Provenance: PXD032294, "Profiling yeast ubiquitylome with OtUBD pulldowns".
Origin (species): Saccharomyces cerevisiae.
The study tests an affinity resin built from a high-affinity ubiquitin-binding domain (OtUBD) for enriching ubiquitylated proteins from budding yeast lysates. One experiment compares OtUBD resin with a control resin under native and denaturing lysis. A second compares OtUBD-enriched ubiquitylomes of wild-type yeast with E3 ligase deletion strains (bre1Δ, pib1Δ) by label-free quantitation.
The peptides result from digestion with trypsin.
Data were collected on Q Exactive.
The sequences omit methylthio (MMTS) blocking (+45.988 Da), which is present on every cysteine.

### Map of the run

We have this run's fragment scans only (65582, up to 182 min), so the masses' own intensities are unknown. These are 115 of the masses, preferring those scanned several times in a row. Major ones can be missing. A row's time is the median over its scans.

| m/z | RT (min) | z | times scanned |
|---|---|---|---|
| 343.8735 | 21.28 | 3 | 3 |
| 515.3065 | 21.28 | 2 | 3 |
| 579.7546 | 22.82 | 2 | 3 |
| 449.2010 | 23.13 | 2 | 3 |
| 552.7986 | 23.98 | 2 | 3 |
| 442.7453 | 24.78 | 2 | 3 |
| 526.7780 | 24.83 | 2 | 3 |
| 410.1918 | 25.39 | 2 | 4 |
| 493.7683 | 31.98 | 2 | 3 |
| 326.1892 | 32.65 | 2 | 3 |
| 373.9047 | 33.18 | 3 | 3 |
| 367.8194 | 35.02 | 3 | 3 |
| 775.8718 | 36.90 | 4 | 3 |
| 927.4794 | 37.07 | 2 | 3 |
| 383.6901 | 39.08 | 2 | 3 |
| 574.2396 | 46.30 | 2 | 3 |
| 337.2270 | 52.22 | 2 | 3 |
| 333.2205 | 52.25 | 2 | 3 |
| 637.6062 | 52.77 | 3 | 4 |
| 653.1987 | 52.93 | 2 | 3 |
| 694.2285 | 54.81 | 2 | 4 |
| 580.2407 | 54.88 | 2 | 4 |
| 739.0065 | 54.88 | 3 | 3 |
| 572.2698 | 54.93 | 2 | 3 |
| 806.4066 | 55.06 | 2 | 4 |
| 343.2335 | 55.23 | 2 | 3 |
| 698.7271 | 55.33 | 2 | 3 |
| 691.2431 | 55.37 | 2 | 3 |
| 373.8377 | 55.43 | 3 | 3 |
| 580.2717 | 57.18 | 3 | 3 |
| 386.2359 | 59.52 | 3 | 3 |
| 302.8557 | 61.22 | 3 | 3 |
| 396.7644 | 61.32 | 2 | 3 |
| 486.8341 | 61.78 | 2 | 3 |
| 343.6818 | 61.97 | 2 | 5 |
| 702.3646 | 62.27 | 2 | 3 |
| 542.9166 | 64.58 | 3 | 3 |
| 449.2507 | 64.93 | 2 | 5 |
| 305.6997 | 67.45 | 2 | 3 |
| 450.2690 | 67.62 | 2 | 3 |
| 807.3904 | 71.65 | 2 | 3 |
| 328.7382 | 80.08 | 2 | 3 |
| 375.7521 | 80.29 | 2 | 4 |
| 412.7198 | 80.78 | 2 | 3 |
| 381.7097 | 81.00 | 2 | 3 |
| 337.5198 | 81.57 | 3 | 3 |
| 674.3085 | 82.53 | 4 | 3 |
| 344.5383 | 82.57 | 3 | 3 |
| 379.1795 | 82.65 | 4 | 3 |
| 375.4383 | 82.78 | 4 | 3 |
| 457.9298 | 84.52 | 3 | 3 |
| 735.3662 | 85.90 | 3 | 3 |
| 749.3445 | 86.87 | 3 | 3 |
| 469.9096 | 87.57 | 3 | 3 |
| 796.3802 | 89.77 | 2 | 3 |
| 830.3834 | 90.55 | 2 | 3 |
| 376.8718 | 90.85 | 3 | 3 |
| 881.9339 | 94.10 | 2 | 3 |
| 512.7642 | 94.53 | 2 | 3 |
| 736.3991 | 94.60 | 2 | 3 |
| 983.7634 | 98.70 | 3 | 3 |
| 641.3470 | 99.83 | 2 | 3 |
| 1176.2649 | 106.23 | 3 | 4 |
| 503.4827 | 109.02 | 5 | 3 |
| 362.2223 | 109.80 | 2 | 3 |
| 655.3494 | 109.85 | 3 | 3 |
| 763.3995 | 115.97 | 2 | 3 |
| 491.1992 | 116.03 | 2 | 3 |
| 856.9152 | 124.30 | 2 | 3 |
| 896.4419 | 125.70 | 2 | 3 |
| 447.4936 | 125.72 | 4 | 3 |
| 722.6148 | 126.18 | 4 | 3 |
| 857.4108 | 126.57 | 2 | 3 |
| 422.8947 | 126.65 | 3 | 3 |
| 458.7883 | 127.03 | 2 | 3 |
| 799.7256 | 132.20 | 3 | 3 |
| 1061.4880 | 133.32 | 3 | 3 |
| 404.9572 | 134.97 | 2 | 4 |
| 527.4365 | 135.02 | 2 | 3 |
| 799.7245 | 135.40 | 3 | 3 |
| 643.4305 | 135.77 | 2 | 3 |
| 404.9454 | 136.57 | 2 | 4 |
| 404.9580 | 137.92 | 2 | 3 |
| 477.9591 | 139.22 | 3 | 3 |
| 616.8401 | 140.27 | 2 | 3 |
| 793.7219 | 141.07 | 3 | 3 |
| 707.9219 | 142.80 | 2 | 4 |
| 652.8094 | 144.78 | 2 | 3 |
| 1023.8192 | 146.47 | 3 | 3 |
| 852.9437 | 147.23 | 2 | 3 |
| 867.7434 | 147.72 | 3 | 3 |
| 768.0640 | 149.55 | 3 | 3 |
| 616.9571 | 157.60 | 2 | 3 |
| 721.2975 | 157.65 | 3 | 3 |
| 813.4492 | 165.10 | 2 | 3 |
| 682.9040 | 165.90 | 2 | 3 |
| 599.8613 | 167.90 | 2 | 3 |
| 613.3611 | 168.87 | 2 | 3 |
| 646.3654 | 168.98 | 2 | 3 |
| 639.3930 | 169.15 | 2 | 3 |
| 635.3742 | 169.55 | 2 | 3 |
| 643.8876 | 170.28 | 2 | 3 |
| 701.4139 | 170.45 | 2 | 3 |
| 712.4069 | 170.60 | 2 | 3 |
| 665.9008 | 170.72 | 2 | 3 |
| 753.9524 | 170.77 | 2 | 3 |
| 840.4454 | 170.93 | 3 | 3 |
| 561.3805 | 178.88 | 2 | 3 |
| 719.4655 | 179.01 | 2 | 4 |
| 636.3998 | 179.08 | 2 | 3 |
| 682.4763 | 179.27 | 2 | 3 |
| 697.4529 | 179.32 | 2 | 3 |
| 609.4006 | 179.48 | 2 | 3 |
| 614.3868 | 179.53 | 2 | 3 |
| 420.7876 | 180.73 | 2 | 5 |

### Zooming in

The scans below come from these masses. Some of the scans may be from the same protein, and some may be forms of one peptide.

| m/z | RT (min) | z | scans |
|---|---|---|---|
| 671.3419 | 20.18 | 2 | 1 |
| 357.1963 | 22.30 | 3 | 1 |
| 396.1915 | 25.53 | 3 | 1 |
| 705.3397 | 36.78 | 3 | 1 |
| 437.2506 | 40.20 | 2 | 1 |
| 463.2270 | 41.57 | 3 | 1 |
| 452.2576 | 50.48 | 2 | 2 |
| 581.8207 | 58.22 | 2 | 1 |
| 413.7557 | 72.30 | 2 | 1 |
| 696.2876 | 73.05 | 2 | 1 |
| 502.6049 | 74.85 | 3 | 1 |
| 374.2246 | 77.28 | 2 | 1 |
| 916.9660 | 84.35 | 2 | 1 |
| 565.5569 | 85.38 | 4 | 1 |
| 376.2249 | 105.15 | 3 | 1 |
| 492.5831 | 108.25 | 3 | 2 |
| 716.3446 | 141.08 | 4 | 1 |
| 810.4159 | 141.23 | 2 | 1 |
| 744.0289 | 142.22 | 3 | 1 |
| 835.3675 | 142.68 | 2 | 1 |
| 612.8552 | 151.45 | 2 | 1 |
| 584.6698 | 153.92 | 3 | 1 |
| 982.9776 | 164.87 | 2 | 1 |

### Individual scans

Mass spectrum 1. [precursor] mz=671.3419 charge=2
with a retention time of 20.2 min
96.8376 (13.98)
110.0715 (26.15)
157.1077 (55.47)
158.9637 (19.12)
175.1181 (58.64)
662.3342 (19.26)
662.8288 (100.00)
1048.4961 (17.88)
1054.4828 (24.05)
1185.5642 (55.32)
Leading candidate: RHSYAQSSHIR
ID confidence: 0.90
Alternative assignments: none in contention
Peak assignments: 110.0715 imm(H); 157.1077 y1-H2O; 175.1181 y1; 662.3342 prec-H2O^2; 662.8288 prec-NH3^2; 1048.4961 y9; 1054.4828 b9; 1185.5642 y10

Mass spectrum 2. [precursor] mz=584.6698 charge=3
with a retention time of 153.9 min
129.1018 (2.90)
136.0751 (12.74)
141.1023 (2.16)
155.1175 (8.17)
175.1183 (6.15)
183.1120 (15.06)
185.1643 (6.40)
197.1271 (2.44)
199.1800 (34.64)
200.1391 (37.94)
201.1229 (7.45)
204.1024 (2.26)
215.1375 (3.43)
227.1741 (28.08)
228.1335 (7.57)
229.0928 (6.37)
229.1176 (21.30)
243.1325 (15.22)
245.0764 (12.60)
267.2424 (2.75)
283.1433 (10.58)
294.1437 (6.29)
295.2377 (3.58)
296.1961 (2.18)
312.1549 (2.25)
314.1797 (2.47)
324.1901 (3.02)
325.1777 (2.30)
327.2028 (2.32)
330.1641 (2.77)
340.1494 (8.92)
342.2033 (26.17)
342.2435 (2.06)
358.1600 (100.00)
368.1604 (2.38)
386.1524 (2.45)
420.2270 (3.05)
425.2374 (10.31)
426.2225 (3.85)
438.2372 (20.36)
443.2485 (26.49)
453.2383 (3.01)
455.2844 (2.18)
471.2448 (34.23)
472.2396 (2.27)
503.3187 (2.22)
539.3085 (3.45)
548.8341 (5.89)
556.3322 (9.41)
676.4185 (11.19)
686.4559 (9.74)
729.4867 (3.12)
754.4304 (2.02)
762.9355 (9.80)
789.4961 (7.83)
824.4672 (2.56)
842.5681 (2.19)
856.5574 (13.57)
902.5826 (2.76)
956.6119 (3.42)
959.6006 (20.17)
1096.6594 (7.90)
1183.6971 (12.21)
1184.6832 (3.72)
Leading candidate: NLGGNISHGLLFQILR
ID confidence: 0.99
Alternative assignments: none in contention
Peak assignments: 175.1183 y1; 200.1391 a2; 228.1335 b2; 229.0928 GGN internal; 548.8341 y9^2; 676.4185 y5; 762.9355 y14^2; 789.4961 y6; 902.5826 y7; 959.6006 y8; 1096.6594 y9; 1183.6971 y10

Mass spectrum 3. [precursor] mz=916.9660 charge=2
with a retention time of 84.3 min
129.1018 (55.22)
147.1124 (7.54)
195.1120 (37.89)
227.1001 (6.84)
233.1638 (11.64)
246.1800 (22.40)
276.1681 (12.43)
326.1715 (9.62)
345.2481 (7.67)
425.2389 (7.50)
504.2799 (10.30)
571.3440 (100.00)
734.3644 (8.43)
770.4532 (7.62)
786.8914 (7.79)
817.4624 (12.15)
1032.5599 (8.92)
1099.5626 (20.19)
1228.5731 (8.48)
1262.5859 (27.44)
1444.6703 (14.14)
Leading candidate: IFKDTEGNELDPEVVK
ID confidence: 0.99
Alternative assignments: none in contention
Peak assignments: 129.1018 y1-H2O; 147.1124 y1; 227.1001 PE internal; 233.1638 a2; 246.1800 y2; 276.1681 FK internal; 326.1715 LDP internal; 345.2481 y3; 425.2389 PEVV internal; 504.2799 b4; 571.3440 y5; 734.3644 b6; 786.8914 y14^2; 1099.5626 y10; 1262.5859 b11; 1444.6703 y13

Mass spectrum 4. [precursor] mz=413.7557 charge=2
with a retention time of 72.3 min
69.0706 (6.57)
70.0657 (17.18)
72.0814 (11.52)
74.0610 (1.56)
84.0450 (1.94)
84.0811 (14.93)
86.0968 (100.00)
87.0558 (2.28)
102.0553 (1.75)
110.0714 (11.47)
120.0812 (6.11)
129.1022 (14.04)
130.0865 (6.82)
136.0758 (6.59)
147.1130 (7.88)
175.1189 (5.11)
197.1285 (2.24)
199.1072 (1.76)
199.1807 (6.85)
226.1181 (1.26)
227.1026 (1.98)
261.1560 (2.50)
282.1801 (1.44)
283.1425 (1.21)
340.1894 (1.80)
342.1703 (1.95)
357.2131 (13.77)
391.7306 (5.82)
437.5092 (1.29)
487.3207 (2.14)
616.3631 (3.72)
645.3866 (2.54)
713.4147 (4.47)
Leading candidate: IPEILNK
ID confidence: 0.98
Alternative assignments: none in contention
Peak assignments: 70.0657 imm(P); 84.0450 imm(E-H2O); 84.0811 imm(K-NH3); 86.0968 imm(L/I); 87.0558 imm(N); 102.0553 imm(E); 129.1022 y1-H2O; 130.0865 y1-NH3; 147.1130 y1; 199.1072 PE-CO internal; 227.1026 PE internal; 261.1560 y2; 340.1894 b3; 357.2131 y6^2; 487.3207 y4; 616.3631 y5; 713.4147 y6

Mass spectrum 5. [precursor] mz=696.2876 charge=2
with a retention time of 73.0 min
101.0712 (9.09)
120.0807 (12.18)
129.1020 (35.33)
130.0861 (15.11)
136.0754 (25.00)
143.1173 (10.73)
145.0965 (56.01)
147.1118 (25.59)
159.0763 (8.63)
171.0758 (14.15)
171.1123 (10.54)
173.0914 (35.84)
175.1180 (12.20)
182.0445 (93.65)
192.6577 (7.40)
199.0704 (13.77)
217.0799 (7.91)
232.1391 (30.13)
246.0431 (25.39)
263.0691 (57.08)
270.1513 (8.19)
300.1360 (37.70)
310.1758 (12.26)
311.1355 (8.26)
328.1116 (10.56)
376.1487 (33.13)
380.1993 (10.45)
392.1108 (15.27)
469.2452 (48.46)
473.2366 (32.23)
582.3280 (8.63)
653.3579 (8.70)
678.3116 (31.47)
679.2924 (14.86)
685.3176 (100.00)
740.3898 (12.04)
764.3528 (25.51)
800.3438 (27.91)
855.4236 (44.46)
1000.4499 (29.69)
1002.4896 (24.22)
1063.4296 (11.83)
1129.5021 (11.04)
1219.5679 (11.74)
Leading candidate: DM(ox)ESLDPDYYK
ID confidence: 0.99
Alternative assignments: none in contention
Peak assignments: 129.1020 y1-H2O; 130.0861 y1-NH3; 136.0754 imm(Y); 147.1118 y1; 199.0704 b2-CH4SO; 263.0691 b2; 310.1758 y2; 328.1116 b3-CH4SO; 376.1487 PDY internal; 392.1108 b3; 473.2366 y3; 685.3176 y5; 800.3438 y6; 1000.4499 y8; 1129.5021 y9

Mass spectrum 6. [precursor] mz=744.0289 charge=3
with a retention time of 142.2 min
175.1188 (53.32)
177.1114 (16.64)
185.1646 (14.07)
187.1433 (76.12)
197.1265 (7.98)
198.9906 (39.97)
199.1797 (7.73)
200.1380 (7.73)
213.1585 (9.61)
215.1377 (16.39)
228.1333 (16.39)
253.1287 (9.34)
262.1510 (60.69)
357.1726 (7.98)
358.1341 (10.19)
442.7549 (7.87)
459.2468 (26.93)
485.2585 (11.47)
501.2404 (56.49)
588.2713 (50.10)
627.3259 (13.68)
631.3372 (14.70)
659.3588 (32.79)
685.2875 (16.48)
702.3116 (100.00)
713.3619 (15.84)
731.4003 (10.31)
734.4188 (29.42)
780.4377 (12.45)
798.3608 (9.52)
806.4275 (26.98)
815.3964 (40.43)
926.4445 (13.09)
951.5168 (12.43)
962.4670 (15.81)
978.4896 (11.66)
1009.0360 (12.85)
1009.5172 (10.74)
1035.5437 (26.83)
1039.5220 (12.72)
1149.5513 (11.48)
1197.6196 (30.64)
Leading candidate: VLNDQLENLNDFLNSPNDR
ID confidence: 0.99
Alternative assignments: none in contention
Peak assignments: 175.1188 y1; 185.1646 a2; 213.1585 b2; 357.1726 DQL internal; 358.1341 NDQ internal; 501.2404 y4; 588.2713 y5; 685.2875 y6-NH3; 702.3116 y6; 798.3608 y7-NH3; 815.3964 y7; 926.4445 b8; 962.4670 y8; 1039.5220 b9

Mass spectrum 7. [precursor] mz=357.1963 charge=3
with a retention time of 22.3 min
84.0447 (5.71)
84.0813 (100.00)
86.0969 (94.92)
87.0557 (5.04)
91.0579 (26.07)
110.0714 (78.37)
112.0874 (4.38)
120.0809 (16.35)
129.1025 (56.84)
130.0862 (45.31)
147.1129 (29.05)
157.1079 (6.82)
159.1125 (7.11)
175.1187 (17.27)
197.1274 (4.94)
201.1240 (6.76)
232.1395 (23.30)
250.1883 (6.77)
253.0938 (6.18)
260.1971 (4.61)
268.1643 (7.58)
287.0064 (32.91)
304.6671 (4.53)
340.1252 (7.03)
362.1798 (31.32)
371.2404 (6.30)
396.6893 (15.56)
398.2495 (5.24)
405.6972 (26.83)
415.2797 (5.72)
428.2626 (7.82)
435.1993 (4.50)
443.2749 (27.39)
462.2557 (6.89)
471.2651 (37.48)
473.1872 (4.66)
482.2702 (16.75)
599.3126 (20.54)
Leading candidate: RSNIHDSIK
ID confidence: 0.99
Alternative assignments: none in contention
Peak assignments: 84.0813 imm(K-NH3); 86.0969 imm(L/I); 87.0557 imm(N); 110.0714 imm(H); 112.0874 imm(R-NH3); 129.1025 y1-H2O; 130.0862 y1-NH3; 147.1129 y1; 201.1240 SI internal; 253.0938 HD internal; 260.1971 y2; 304.6671 b5^2; 340.1252 HDS internal; 362.1798 b6^2; 396.6893 b7-H2O^2; 405.6972 b7^2; 443.2749 a4; 462.2557 y4; 471.2651 b4; 599.3126 y5

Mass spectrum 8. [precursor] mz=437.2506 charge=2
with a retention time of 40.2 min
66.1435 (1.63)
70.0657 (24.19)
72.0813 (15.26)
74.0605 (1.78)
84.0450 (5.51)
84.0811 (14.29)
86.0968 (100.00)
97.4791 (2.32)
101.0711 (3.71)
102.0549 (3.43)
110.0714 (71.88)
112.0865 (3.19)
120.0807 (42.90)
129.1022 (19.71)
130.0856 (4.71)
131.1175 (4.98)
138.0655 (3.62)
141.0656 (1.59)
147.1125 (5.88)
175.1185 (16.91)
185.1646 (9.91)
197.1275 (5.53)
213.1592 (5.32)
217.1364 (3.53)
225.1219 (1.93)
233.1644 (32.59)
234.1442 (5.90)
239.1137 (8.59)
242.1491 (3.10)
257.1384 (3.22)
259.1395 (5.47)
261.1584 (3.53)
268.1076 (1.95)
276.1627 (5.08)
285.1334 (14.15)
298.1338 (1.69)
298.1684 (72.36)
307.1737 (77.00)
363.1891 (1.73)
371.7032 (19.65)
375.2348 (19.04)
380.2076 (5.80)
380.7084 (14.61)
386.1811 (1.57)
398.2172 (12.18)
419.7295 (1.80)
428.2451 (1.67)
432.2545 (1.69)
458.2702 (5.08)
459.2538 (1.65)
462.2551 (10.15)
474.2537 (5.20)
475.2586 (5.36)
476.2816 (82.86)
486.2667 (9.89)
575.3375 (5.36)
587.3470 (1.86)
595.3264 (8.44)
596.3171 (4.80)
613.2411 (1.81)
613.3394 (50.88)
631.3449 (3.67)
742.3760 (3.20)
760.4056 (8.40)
Leading candidate: LFHTVTR
ID confidence: 0.99
Alternative assignments: none in contention
Peak assignments: 72.0813 imm(V); 74.0605 imm(T); 86.0968 imm(L/I); 110.0714 imm(H); 112.0865 imm(R-NH3); 120.0807 imm(F); 175.1185 y1; 233.1644 a2; 239.1137 HT internal; 257.1384 FH-CO internal; 259.1395 y2-NH3; 261.1584 b2; 276.1627 y2; 285.1334 FH internal; 298.1684 y5-H2O^2; 307.1737 y5^2; 371.7032 y6-H2O^2; 375.2348 y3; 380.2076 b3-H2O; 380.7084 y6^2; 386.1811 FHT internal; 398.2172 b3; 428.2451 prec-H2O^2; 458.2702 y4-H2O; 459.2538 y4-NH3; 476.2816 y4; 595.3264 y5-H2O; 596.3171 y5-NH3; 613.3394 y5; 760.4056 y6

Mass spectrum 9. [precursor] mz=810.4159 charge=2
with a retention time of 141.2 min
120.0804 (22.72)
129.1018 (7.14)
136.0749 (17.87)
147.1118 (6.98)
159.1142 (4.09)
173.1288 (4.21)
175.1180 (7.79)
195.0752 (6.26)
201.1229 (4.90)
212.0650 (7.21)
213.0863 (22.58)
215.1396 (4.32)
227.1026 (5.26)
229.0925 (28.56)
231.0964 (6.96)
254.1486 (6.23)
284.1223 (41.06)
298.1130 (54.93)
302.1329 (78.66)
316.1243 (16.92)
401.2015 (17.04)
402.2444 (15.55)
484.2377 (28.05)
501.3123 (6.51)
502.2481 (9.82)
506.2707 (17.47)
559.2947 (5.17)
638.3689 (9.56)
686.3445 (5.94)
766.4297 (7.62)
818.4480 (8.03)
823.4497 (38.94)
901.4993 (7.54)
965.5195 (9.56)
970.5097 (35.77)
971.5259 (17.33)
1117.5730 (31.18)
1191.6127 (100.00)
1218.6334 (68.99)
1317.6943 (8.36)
Leading candidate: NNSLPEFAQLPSFR
ID confidence: 0.90
Alternative assignments: none in contention
Peak assignments: 120.0804 imm(F); 175.1180 y1; 212.0650 b2-NH3; 229.0925 b2; 298.1130 b3-H2O; 316.1243 b3; 506.2707 y4; 686.3445 PEFAQL internal; 818.4480 y7; 965.5195 y8; 1191.6127 y10

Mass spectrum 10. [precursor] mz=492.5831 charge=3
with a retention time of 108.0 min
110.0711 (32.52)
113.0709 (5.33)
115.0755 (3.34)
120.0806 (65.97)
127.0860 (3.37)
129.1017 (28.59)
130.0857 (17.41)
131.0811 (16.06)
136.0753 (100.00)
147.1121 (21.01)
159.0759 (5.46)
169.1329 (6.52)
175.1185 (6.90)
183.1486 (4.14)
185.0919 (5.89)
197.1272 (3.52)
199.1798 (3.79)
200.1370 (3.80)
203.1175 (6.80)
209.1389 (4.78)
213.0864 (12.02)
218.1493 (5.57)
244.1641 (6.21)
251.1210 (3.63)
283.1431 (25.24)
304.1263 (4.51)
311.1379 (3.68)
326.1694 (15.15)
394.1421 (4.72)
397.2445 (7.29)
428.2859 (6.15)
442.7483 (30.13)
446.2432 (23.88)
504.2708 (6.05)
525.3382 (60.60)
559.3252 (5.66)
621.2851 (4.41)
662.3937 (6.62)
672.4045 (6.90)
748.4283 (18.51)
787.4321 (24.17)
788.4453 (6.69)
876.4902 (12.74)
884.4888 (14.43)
Leading candidate: GTYFMDVHPPLAK
ID confidence: 0.99
Alternative assignments: none in contention
Peak assignments: 110.0711 imm(H); 120.0806 imm(F); 129.1017 y1-H2O; 130.0857 y1-NH3; 131.0811 a2; 136.0753 imm(Y); 147.1121 y1; 159.0759 b2; 200.1370 y2-H2O; 218.1493 y2; 283.1431 YF-CO internal; 304.1263 b3-H2O; 311.1379 YF internal; 394.1421 FMD internal; 428.2859 y4; 504.2708 y9^2; 525.3382 y5; 662.3937 y6; 876.4902 y8

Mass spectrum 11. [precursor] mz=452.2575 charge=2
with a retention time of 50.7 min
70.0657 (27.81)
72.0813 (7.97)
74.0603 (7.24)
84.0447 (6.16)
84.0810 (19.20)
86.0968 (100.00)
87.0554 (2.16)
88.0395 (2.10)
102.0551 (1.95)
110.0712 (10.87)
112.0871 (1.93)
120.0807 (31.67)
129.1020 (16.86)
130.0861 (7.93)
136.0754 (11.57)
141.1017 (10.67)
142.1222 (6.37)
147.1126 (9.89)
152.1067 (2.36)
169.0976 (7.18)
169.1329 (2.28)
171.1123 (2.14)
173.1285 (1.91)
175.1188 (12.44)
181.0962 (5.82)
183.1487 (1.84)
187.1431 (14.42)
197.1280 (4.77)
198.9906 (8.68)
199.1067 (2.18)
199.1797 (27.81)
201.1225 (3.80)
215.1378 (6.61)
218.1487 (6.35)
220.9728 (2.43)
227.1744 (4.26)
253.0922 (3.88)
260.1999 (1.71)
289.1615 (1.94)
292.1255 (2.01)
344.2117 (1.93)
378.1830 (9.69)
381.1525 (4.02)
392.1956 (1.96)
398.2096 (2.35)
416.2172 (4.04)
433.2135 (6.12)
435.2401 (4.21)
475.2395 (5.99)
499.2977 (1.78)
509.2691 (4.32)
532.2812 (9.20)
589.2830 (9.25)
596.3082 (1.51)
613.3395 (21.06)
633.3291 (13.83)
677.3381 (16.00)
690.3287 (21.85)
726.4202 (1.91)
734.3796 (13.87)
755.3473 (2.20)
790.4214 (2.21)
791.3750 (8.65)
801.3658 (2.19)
Leading candidate: LLNQM(ox)IR
ID confidence: 0.60
Alternative assignments: ILNQM(ox)IR, 0.35
Peak assignments (first sequence): 84.0447 imm(Q-NH3); 86.0968 imm(L/I); 87.0554 imm(N); 112.0871 imm(R-NH3); 175.1188 y1; 199.1797 a2; 227.1744 b2; 435.2401 y3; 499.2977 y4-CH4SO; 613.3395 y5-CH4SO; 677.3381 y5; 726.4202 y6-CH4SO; 790.4214 y6

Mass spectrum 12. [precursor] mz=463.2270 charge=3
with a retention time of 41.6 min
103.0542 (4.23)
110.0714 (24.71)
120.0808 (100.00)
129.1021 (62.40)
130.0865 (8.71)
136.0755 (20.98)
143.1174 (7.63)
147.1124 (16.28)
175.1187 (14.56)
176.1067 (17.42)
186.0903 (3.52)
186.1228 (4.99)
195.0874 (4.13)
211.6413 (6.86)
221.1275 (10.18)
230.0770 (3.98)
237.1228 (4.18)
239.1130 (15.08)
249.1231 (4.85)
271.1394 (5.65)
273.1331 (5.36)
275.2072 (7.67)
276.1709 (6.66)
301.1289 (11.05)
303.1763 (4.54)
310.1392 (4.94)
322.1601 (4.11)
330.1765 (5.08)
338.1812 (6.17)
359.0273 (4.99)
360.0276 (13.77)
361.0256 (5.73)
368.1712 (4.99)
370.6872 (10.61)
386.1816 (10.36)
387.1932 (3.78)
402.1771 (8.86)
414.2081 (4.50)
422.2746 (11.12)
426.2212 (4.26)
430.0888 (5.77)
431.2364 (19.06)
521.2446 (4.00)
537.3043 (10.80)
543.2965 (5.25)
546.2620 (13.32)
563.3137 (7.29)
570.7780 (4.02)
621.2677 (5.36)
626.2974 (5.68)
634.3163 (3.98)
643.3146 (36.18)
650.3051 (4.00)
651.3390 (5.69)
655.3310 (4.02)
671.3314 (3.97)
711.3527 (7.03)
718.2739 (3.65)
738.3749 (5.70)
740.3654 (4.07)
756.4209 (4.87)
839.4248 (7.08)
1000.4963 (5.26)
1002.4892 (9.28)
Leading candidate: FTHYTSNDFKK
ID confidence: 0.99
Alternative assignments: none in contention
Peak assignments: 110.0714 imm(H); 120.0808 imm(F); 129.1021 y1-H2O; 130.0865 y1-NH3; 136.0755 imm(Y); 147.1124 y1; 211.6413 y3^2; 221.1275 a2; 230.0770 ND internal; 239.1130 TH internal; 249.1231 b2; 273.1331 HY-CO internal; 275.2072 y2; 276.1709 FK internal; 301.1289 HY internal; 368.1712 b3-H2O; 386.1816 b3; 402.1771 THY internal; 422.2746 y3; 537.3043 y4; 634.3163 y5-NH3; 651.3390 y5; 738.3749 y6; 839.4248 y7; 1002.4892 y8

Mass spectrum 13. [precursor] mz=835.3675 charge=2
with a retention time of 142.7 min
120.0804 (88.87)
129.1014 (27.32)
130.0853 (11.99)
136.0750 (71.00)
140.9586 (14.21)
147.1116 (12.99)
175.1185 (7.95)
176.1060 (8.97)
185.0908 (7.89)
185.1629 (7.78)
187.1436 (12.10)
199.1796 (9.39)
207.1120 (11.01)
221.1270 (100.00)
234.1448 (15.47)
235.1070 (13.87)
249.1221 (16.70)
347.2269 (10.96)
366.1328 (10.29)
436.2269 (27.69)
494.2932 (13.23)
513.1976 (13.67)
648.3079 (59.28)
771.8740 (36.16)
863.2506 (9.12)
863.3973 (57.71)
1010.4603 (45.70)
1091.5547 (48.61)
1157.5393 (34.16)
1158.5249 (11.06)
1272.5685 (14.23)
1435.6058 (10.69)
Leading candidate: FSYDFFSQPDFNR
ID confidence: 0.99
Alternative assignments: none in contention
Peak assignments: 120.0804 imm(F); 136.0750 imm(Y); 175.1185 y1; 207.1120 a2; 235.1070 b2; 436.2269 y3; 513.1976 b4; 648.3079 y5; 863.3973 y7; 1010.4603 y8; 1157.5393 y9; 1272.5685 y10; 1435.6058 y11

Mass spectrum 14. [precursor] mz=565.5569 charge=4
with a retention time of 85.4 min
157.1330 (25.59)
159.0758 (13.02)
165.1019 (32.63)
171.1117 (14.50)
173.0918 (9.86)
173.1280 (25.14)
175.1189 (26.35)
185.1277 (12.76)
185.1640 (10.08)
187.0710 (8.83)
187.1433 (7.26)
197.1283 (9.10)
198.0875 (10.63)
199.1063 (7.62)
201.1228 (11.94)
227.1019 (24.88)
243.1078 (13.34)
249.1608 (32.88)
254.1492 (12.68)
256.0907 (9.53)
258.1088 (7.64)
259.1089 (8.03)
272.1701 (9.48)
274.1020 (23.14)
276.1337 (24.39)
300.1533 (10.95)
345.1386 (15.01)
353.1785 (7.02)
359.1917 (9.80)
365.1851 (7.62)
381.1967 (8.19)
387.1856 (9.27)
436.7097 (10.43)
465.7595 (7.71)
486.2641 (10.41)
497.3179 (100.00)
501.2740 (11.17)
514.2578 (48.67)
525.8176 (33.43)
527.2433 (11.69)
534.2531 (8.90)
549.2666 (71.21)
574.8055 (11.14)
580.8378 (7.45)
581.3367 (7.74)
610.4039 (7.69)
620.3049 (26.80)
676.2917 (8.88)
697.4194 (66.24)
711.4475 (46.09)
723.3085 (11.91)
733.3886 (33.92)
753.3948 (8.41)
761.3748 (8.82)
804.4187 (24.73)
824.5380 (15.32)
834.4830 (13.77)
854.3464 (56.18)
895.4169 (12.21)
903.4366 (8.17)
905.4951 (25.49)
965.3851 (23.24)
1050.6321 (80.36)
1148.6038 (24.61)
Leading candidate: no reliable match
Some peaks fit a peptide that may have been co-isolated: LGSEEQPEITIPKPR (3+, m/z 565.31): 171.1117 b2; 175.1189 y1; 272.1701 y2; 387.1856 b4; 497.3179 y4; 610.4039 y5; 711.4475 y6; 824.5380 y7; 1050.6321 y9

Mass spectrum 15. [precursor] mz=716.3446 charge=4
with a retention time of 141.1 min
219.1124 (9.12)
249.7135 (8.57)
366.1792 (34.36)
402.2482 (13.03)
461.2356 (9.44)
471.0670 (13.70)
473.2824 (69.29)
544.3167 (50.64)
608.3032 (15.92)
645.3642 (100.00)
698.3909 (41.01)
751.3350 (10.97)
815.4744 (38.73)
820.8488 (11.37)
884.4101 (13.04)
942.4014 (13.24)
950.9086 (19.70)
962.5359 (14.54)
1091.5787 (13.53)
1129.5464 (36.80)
Leading candidate: EQNHIEFDKDDADTLEFVATAANIR
ID confidence: 0.90
Alternative assignments: none in contention
Peak assignments: 402.2482 y3; 473.2824 y4; 544.3167 y5; 645.3642 y6; 698.3909 y7-H2O; 751.3350 b6; 815.4744 y8; 820.8488 b14-H2O^2; 942.4014 b16-NH3^2; 950.9086 b16^2; 962.5359 y9; 1091.5787 y10

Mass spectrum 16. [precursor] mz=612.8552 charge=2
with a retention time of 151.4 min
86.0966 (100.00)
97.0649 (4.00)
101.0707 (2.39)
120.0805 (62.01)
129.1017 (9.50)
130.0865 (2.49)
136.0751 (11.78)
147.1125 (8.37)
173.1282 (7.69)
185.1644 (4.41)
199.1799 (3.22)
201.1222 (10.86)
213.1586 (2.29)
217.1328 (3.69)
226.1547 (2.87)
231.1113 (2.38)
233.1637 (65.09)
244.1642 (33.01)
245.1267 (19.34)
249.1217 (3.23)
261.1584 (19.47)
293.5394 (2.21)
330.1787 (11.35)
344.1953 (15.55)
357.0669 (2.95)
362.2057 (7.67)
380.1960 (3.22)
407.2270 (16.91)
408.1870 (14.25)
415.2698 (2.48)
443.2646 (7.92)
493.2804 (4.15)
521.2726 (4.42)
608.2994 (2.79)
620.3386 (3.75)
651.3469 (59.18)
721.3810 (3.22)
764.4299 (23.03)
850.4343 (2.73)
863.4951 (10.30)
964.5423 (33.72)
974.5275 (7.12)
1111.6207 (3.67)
Leading candidate: IFTVLPFYPK
ID confidence: 0.99
Alternative assignments: none in contention
Peak assignments: 86.0966 imm(L/I); 120.0805 imm(F); 129.1017 y1-H2O; 130.0865 y1-NH3; 136.0751 imm(Y); 147.1125 y1; 173.1282 TV-CO internal; 185.1644 VL-CO internal; 201.1222 TV internal; 213.1586 VL internal; 217.1328 PF-CO internal; 226.1547 y2-H2O; 231.1113 FT-H2O internal; 233.1637 a2; 244.1642 y2; 245.1267 PF internal; 249.1217 FT internal; 261.1584 b2; 344.1953 b3-H2O; 362.2057 b3; 407.2270 y3; 408.1870 PFY internal; 443.2646 b4-H2O; 521.2726 LPFY internal; 651.3469 y5; 764.4299 y6; 863.4951 y7; 964.5423 y8; 1111.6207 y9

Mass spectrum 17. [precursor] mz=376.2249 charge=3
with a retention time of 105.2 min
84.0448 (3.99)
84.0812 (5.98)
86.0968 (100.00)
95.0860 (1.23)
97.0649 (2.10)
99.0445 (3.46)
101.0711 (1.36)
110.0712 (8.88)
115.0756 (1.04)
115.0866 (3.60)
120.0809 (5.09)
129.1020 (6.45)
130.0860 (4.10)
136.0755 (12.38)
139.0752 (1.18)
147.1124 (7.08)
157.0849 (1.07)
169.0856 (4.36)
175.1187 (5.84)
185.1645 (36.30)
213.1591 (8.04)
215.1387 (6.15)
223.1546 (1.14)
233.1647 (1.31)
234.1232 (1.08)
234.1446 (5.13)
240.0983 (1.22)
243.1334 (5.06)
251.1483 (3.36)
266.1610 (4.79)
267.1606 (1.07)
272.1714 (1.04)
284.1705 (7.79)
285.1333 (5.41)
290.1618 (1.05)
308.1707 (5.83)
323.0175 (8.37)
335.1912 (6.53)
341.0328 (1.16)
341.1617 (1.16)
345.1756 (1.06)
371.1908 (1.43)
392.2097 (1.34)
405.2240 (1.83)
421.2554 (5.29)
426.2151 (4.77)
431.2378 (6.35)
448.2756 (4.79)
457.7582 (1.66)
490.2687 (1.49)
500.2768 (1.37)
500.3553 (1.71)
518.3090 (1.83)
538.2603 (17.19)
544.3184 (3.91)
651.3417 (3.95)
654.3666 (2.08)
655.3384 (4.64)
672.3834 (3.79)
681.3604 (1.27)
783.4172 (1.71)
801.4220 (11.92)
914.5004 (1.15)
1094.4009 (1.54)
Leading candidate: IVIEQIFHK
ID confidence: 0.99
Alternative assignments: none in contention
Peak assignments: 84.0448 imm(E-H2O); 84.0812 imm(K-NH3); 86.0968 imm(L/I); 101.0711 imm(Q); 110.0712 imm(H); 120.0809 imm(F); 129.1020 y1-H2O; 130.0860 y1-NH3; 147.1124 y1; 185.1645 a2; 213.1591 b2; 215.1387 IE-CO internal; 243.1334 IE internal; 266.1610 y2-H2O; 284.1705 y2; 285.1333 FH internal; 371.1908 IEQ internal; 392.2097 y6-H2O^2; 431.2378 y3; 457.7582 y7^2; 544.3184 y4; 672.3834 y5; 783.4172 y6-H2O; 801.4220 y6; 914.5004 y7
Apparently also in the isolation window: GIHIPYLTSK (3+, m/z 376.88): 234.1446 y2; 308.1707 b3; 335.1912 y3; 421.2554 b4; 448.2756 y4; 518.3090 b5

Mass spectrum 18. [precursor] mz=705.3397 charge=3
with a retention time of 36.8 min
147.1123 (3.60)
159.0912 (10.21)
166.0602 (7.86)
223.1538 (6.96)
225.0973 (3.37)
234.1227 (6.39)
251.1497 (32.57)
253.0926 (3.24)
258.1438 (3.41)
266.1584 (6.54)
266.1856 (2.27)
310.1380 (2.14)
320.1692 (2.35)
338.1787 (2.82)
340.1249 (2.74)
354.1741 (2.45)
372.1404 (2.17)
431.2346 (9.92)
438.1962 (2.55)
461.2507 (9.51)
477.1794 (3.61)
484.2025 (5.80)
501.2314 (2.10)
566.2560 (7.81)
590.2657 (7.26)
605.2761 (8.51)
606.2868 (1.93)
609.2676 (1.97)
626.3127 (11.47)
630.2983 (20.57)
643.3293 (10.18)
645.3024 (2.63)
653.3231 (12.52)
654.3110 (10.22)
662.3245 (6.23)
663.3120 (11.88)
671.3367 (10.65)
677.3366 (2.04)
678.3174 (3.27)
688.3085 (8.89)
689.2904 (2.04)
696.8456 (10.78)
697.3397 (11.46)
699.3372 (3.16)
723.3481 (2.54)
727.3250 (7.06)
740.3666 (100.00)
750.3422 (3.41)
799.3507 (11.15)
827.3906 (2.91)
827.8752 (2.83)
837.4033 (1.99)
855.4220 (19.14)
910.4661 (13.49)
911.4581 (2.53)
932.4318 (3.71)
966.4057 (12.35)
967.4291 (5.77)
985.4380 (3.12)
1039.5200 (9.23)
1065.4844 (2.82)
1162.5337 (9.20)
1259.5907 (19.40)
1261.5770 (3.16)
Leading candidate: LHSHDHKPPVSESSDWQK
ID confidence: 0.99
Alternative assignments: none in contention
Peak assignments: 147.1123 y1; 159.0912 imm(W); 223.1538 a2; 251.1497 b2; 258.1438 y2-NH3; 320.1692 b3-H2O; 338.1787 b3; 340.1249 SHD internal; 461.2507 y3; 590.2657 b5; 630.2983 y11^2; 645.3024 y5-H2O; 663.3120 y5; 699.3372 prec-H2O^3; 727.3250 b6; 750.3422 y6; 827.3906 b15^2; 837.4033 b7-H2O; 855.4220 b7; 932.4318 y16^2; 966.4057 y8; 1065.4844 y9; 1162.5337 y10; 1259.5907 y11

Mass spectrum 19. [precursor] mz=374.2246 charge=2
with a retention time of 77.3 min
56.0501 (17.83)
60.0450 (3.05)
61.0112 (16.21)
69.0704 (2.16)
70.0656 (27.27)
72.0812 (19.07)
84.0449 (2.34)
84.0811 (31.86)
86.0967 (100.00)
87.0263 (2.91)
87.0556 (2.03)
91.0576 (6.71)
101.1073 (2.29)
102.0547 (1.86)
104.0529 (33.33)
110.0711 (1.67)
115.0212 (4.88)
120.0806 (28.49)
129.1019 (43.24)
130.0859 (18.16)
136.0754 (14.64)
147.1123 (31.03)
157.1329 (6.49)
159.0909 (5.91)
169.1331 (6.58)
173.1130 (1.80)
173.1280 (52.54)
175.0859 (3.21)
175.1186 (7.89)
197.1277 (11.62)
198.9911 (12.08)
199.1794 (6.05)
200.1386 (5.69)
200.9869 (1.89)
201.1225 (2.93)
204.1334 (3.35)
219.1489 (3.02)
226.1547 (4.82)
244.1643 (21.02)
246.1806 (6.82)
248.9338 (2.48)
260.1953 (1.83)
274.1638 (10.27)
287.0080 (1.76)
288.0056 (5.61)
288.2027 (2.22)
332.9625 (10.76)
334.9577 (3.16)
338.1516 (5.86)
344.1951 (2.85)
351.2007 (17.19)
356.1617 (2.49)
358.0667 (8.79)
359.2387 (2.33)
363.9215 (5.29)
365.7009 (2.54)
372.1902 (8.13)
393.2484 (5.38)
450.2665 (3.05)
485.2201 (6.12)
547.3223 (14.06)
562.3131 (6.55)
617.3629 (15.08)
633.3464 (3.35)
Leading candidate: SIPVFGK
ID confidence: 0.95
Alternative assignments: none in contention
Peak assignments: 60.0450 a1; 70.0656 imm(P); 72.0812 imm(V); 84.0811 imm(K-NH3); 86.0967 imm(L/I); 101.1073 imm(K); 120.0806 imm(F); 129.1019 y1-H2O; 130.0859 y1-NH3; 147.1123 y1; 169.1331 PV-CO internal; 173.1280 a2; 197.1277 PV internal; 201.1225 b2; 204.1334 y2; 274.1638 y5^2; 344.1951 PVF internal; 351.2007 y3; 450.2665 y4; 547.3223 y5

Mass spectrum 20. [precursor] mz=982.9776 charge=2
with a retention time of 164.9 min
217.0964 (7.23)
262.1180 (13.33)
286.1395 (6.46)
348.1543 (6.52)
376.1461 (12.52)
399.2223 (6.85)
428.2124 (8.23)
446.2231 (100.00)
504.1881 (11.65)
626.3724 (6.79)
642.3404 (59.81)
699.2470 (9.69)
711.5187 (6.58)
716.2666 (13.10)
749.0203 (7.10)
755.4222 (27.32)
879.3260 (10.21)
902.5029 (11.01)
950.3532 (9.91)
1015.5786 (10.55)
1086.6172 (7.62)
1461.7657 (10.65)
Leading candidate: (pyro)-QMFNPDYALFLPVPSDK
ID confidence: 0.99
Alternative assignments: none in contention
Peak assignments: 262.1180 FN internal; 376.1461 PDY internal; 428.2124 y4-H2O; 446.2231 y4; 504.1881 b4; 642.3404 y6; 699.2470 b6-NH3; 716.2666 b6; 755.4222 y7; 879.3260 b7; 902.5029 y8; 950.3532 b8; 1015.5786 y9; 1086.6172 y10; 1461.7657 y13

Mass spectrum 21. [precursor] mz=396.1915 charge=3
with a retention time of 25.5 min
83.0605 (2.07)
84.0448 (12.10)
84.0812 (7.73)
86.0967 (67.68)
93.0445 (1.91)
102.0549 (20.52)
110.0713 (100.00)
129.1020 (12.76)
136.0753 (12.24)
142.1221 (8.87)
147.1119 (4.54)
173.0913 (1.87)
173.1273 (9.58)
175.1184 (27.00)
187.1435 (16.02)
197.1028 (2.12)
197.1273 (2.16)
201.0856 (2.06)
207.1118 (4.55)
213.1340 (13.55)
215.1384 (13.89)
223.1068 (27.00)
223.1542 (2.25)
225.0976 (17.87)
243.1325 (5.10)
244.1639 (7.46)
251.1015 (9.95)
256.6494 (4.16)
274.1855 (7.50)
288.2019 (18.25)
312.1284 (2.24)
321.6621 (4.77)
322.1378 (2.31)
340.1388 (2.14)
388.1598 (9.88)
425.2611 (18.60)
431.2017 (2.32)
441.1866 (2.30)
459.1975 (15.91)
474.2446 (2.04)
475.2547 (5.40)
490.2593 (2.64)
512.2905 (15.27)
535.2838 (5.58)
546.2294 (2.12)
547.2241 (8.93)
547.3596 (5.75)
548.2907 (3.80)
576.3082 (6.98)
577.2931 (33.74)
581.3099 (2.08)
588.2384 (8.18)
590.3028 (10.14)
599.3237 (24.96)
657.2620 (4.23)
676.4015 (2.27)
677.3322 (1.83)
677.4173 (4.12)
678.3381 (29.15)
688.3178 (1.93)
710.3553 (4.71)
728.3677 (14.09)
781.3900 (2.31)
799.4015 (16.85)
Leading candidate: HSYAQ(deam)SSHIR
ID confidence: 0.99
Alternative assignments: none in contention
Peak assignments: 86.0967 imm(L/I); 110.0713 imm(H); 136.0753 imm(Y); 173.0913 AQ(deam)-CO internal; 175.1184 y1; 197.1028 a2; 201.0856 AQ(deam) internal; 213.1340 y3^2; 223.1068 SY-CO internal; 225.0976 b2; 251.1015 SY internal; 256.6494 y4^2; 288.2019 y2; 312.1284 SSH internal; 322.1378 SYA internal; 388.1598 b3; 425.2611 y3; 431.2017 a4; 441.1866 b4-H2O; 459.1975 b4; 512.2905 y4; 581.3099 y5-H2O; 588.2384 b5; 599.3237 y5; 657.2620 b6-H2O; 710.3553 y6-H2O; 728.3677 y6; 781.3900 y7-H2O; 799.4015 y7

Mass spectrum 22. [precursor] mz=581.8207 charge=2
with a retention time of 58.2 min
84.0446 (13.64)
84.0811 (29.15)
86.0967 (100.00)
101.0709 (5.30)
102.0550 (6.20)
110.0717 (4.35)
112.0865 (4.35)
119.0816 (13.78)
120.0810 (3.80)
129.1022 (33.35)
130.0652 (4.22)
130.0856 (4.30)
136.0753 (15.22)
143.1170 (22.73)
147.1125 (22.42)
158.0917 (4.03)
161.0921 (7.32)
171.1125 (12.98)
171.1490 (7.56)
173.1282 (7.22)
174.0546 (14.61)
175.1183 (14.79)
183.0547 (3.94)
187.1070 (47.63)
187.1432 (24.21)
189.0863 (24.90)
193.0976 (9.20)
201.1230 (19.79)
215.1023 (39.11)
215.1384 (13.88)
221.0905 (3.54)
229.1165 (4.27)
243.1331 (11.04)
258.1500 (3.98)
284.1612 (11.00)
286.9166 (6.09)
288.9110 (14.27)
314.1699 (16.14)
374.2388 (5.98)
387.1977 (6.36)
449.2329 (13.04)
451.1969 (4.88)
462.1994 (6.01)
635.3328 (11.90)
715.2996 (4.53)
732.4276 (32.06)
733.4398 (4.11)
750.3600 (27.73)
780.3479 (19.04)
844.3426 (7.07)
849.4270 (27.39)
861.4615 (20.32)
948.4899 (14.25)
Leading candidate: TSLEGTTVQVK
ID confidence: 0.85
Alternative assignments: something unlisted, 0.15
Peak assignments: 84.0446 imm(E-H2O); 84.0811 imm(K-NH3); 86.0967 imm(L/I); 101.0709 imm(Q); 102.0550 imm(E); 129.1022 y1-H2O; 130.0856 y1-NH3; 147.1125 y1; 161.0921 a2; 189.0863 b2; 284.1612 b3-H2O; 374.2388 y3; 732.4276 y7; 861.4615 y8

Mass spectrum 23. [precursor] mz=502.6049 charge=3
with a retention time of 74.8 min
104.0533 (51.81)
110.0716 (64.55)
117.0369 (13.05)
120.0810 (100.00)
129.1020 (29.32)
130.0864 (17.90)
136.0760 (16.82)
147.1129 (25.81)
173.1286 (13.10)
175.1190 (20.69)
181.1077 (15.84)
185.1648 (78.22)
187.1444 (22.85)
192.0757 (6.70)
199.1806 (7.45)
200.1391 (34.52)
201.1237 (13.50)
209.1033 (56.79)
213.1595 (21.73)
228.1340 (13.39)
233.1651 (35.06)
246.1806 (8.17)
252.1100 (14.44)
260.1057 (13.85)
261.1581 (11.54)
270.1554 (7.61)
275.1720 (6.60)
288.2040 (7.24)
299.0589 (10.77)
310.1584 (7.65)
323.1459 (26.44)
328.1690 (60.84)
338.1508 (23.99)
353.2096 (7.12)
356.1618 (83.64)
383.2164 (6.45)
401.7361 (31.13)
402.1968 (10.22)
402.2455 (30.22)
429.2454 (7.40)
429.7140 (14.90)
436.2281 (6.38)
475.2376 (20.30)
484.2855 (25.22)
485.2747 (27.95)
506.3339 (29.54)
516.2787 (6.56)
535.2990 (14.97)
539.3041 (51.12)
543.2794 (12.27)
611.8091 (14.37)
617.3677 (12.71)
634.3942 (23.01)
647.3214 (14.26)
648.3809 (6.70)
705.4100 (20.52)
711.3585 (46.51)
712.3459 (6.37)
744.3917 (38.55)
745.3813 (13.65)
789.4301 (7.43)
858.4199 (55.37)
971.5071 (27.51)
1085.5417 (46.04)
Leading candidate: IVAHNIFGDHNLR
ID confidence: 0.99
Alternative assignments: none in contention
Peak assignments: 110.0716 imm(H); 120.0810 imm(F); 175.1190 y1; 181.1077 AH-CO internal; 185.1648 a2; 200.1391 NI-CO internal; 209.1033 AH internal; 213.1595 b2; 228.1340 NI internal; 233.1651 IF-CO internal; 252.1100 HN internal; 261.1581 IF internal; 270.1554 y4^2; 288.2040 y2; 323.1459 AHN internal; 402.2455 y3; 429.7140 y7^2; 436.2281 AHNI internal; 535.2990 b5; 539.3041 y4; 543.2794 y9^2; 611.8091 y10^2; 647.3214 y11^2; 648.3809 b6; 711.3585 y6; 858.4199 y7; 971.5071 y8; 1085.5417 y9

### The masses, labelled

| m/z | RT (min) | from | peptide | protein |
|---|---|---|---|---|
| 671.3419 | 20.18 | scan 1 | RHSYAQSSHIR | RPS1B (or a close relative) |
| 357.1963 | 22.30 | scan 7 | RSNIHDSIK | BFR1 |
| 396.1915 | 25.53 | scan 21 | HSYAQ(deam)SSHIR | RPS1B (or a close relative) |
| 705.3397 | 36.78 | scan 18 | LHSHDHKPPVSESSDWQK | PMT1 |
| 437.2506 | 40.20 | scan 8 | LFHTVTR | PMT1 |
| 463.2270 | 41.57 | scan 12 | FTHYTSNDFKK | TOM1 |
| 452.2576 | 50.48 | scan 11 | LLNQM(ox)IR (I or L uncertain) | TOM1 (or a close relative) |
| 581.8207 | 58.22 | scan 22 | TSLEGTTVQVK | PDR1 |
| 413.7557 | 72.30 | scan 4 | IPEILNK | UBA2 |
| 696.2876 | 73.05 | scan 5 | DM(ox)ESLDPDYYK | TOM1 |
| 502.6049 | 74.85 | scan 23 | IVAHNIFGDHNLR | TOM1 |
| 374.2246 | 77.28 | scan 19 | SIPVFGK | YGL114W |
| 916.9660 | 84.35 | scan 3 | IFKDTEGNELDPEVVK | PMT1 |
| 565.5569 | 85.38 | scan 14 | unlabelled | - |
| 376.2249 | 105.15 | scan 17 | IVIEQIFHK | TIF4632 |
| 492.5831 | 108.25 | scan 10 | GTYFMDVHPPLAK | PMT1 |
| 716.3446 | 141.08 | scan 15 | EQNHIEFDKDDADTLEFVATAANIR | UBA2 |
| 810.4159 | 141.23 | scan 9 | NNSLPEFAQLPSFR | PDR1 |
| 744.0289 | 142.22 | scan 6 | VLNDQLENLNDFLNSPNDR | TOM1 |
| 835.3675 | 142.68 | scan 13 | FSYDFFSQPDFNR | ACF2 |
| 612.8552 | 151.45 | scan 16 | IFTVLPFYPK | TOM1 |
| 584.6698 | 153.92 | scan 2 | NLGGNISHGLLFQILR | TOM1 |
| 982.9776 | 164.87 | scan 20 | (pyro)-QMFNPDYALFLPVPSDK | TOM1 |

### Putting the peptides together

- Scans 1 and 21: 2 peptides of Small ribosomal subunit protein eS1B (RPS1B, P23248). These scans cover residues 152-162 of its 255 residues. Each could also come from a close relative.
- Scans 2, 5, 6, 11, 12, 16, 20 and 23: 8 peptides of E3 ubiquitin-protein ligase TOM1 (TOM1, Q03280). These scans cover residues 156-168, 211-221, 368-383, 806-824, 1292-1301, 2862-2868, 2967-2983 and 3040-3050 of its 3268 residues. 1 of the peptides could also come from a close relative.
- Scans 3, 8, 10 and 18: 4 peptides of Dolichyl-phosphate-mannose--protein mannosyltransferase 1 (PMT1, P33775). These scans cover residues 91-103, 399-405, 408-425 and 782-797 of its 817 residues.
- Scans 4 and 15: 2 peptides of Ubiquitin-activating enzyme E1-like (UBA2, P52488). These scans cover residues 250-256 and 324-348 of its 636 residues.
- Scans 9 and 22: 2 peptides of Transcription factor PDR1 (PDR1, P12383). These scans cover residues 89-99 and 946-959 of its 1068 residues.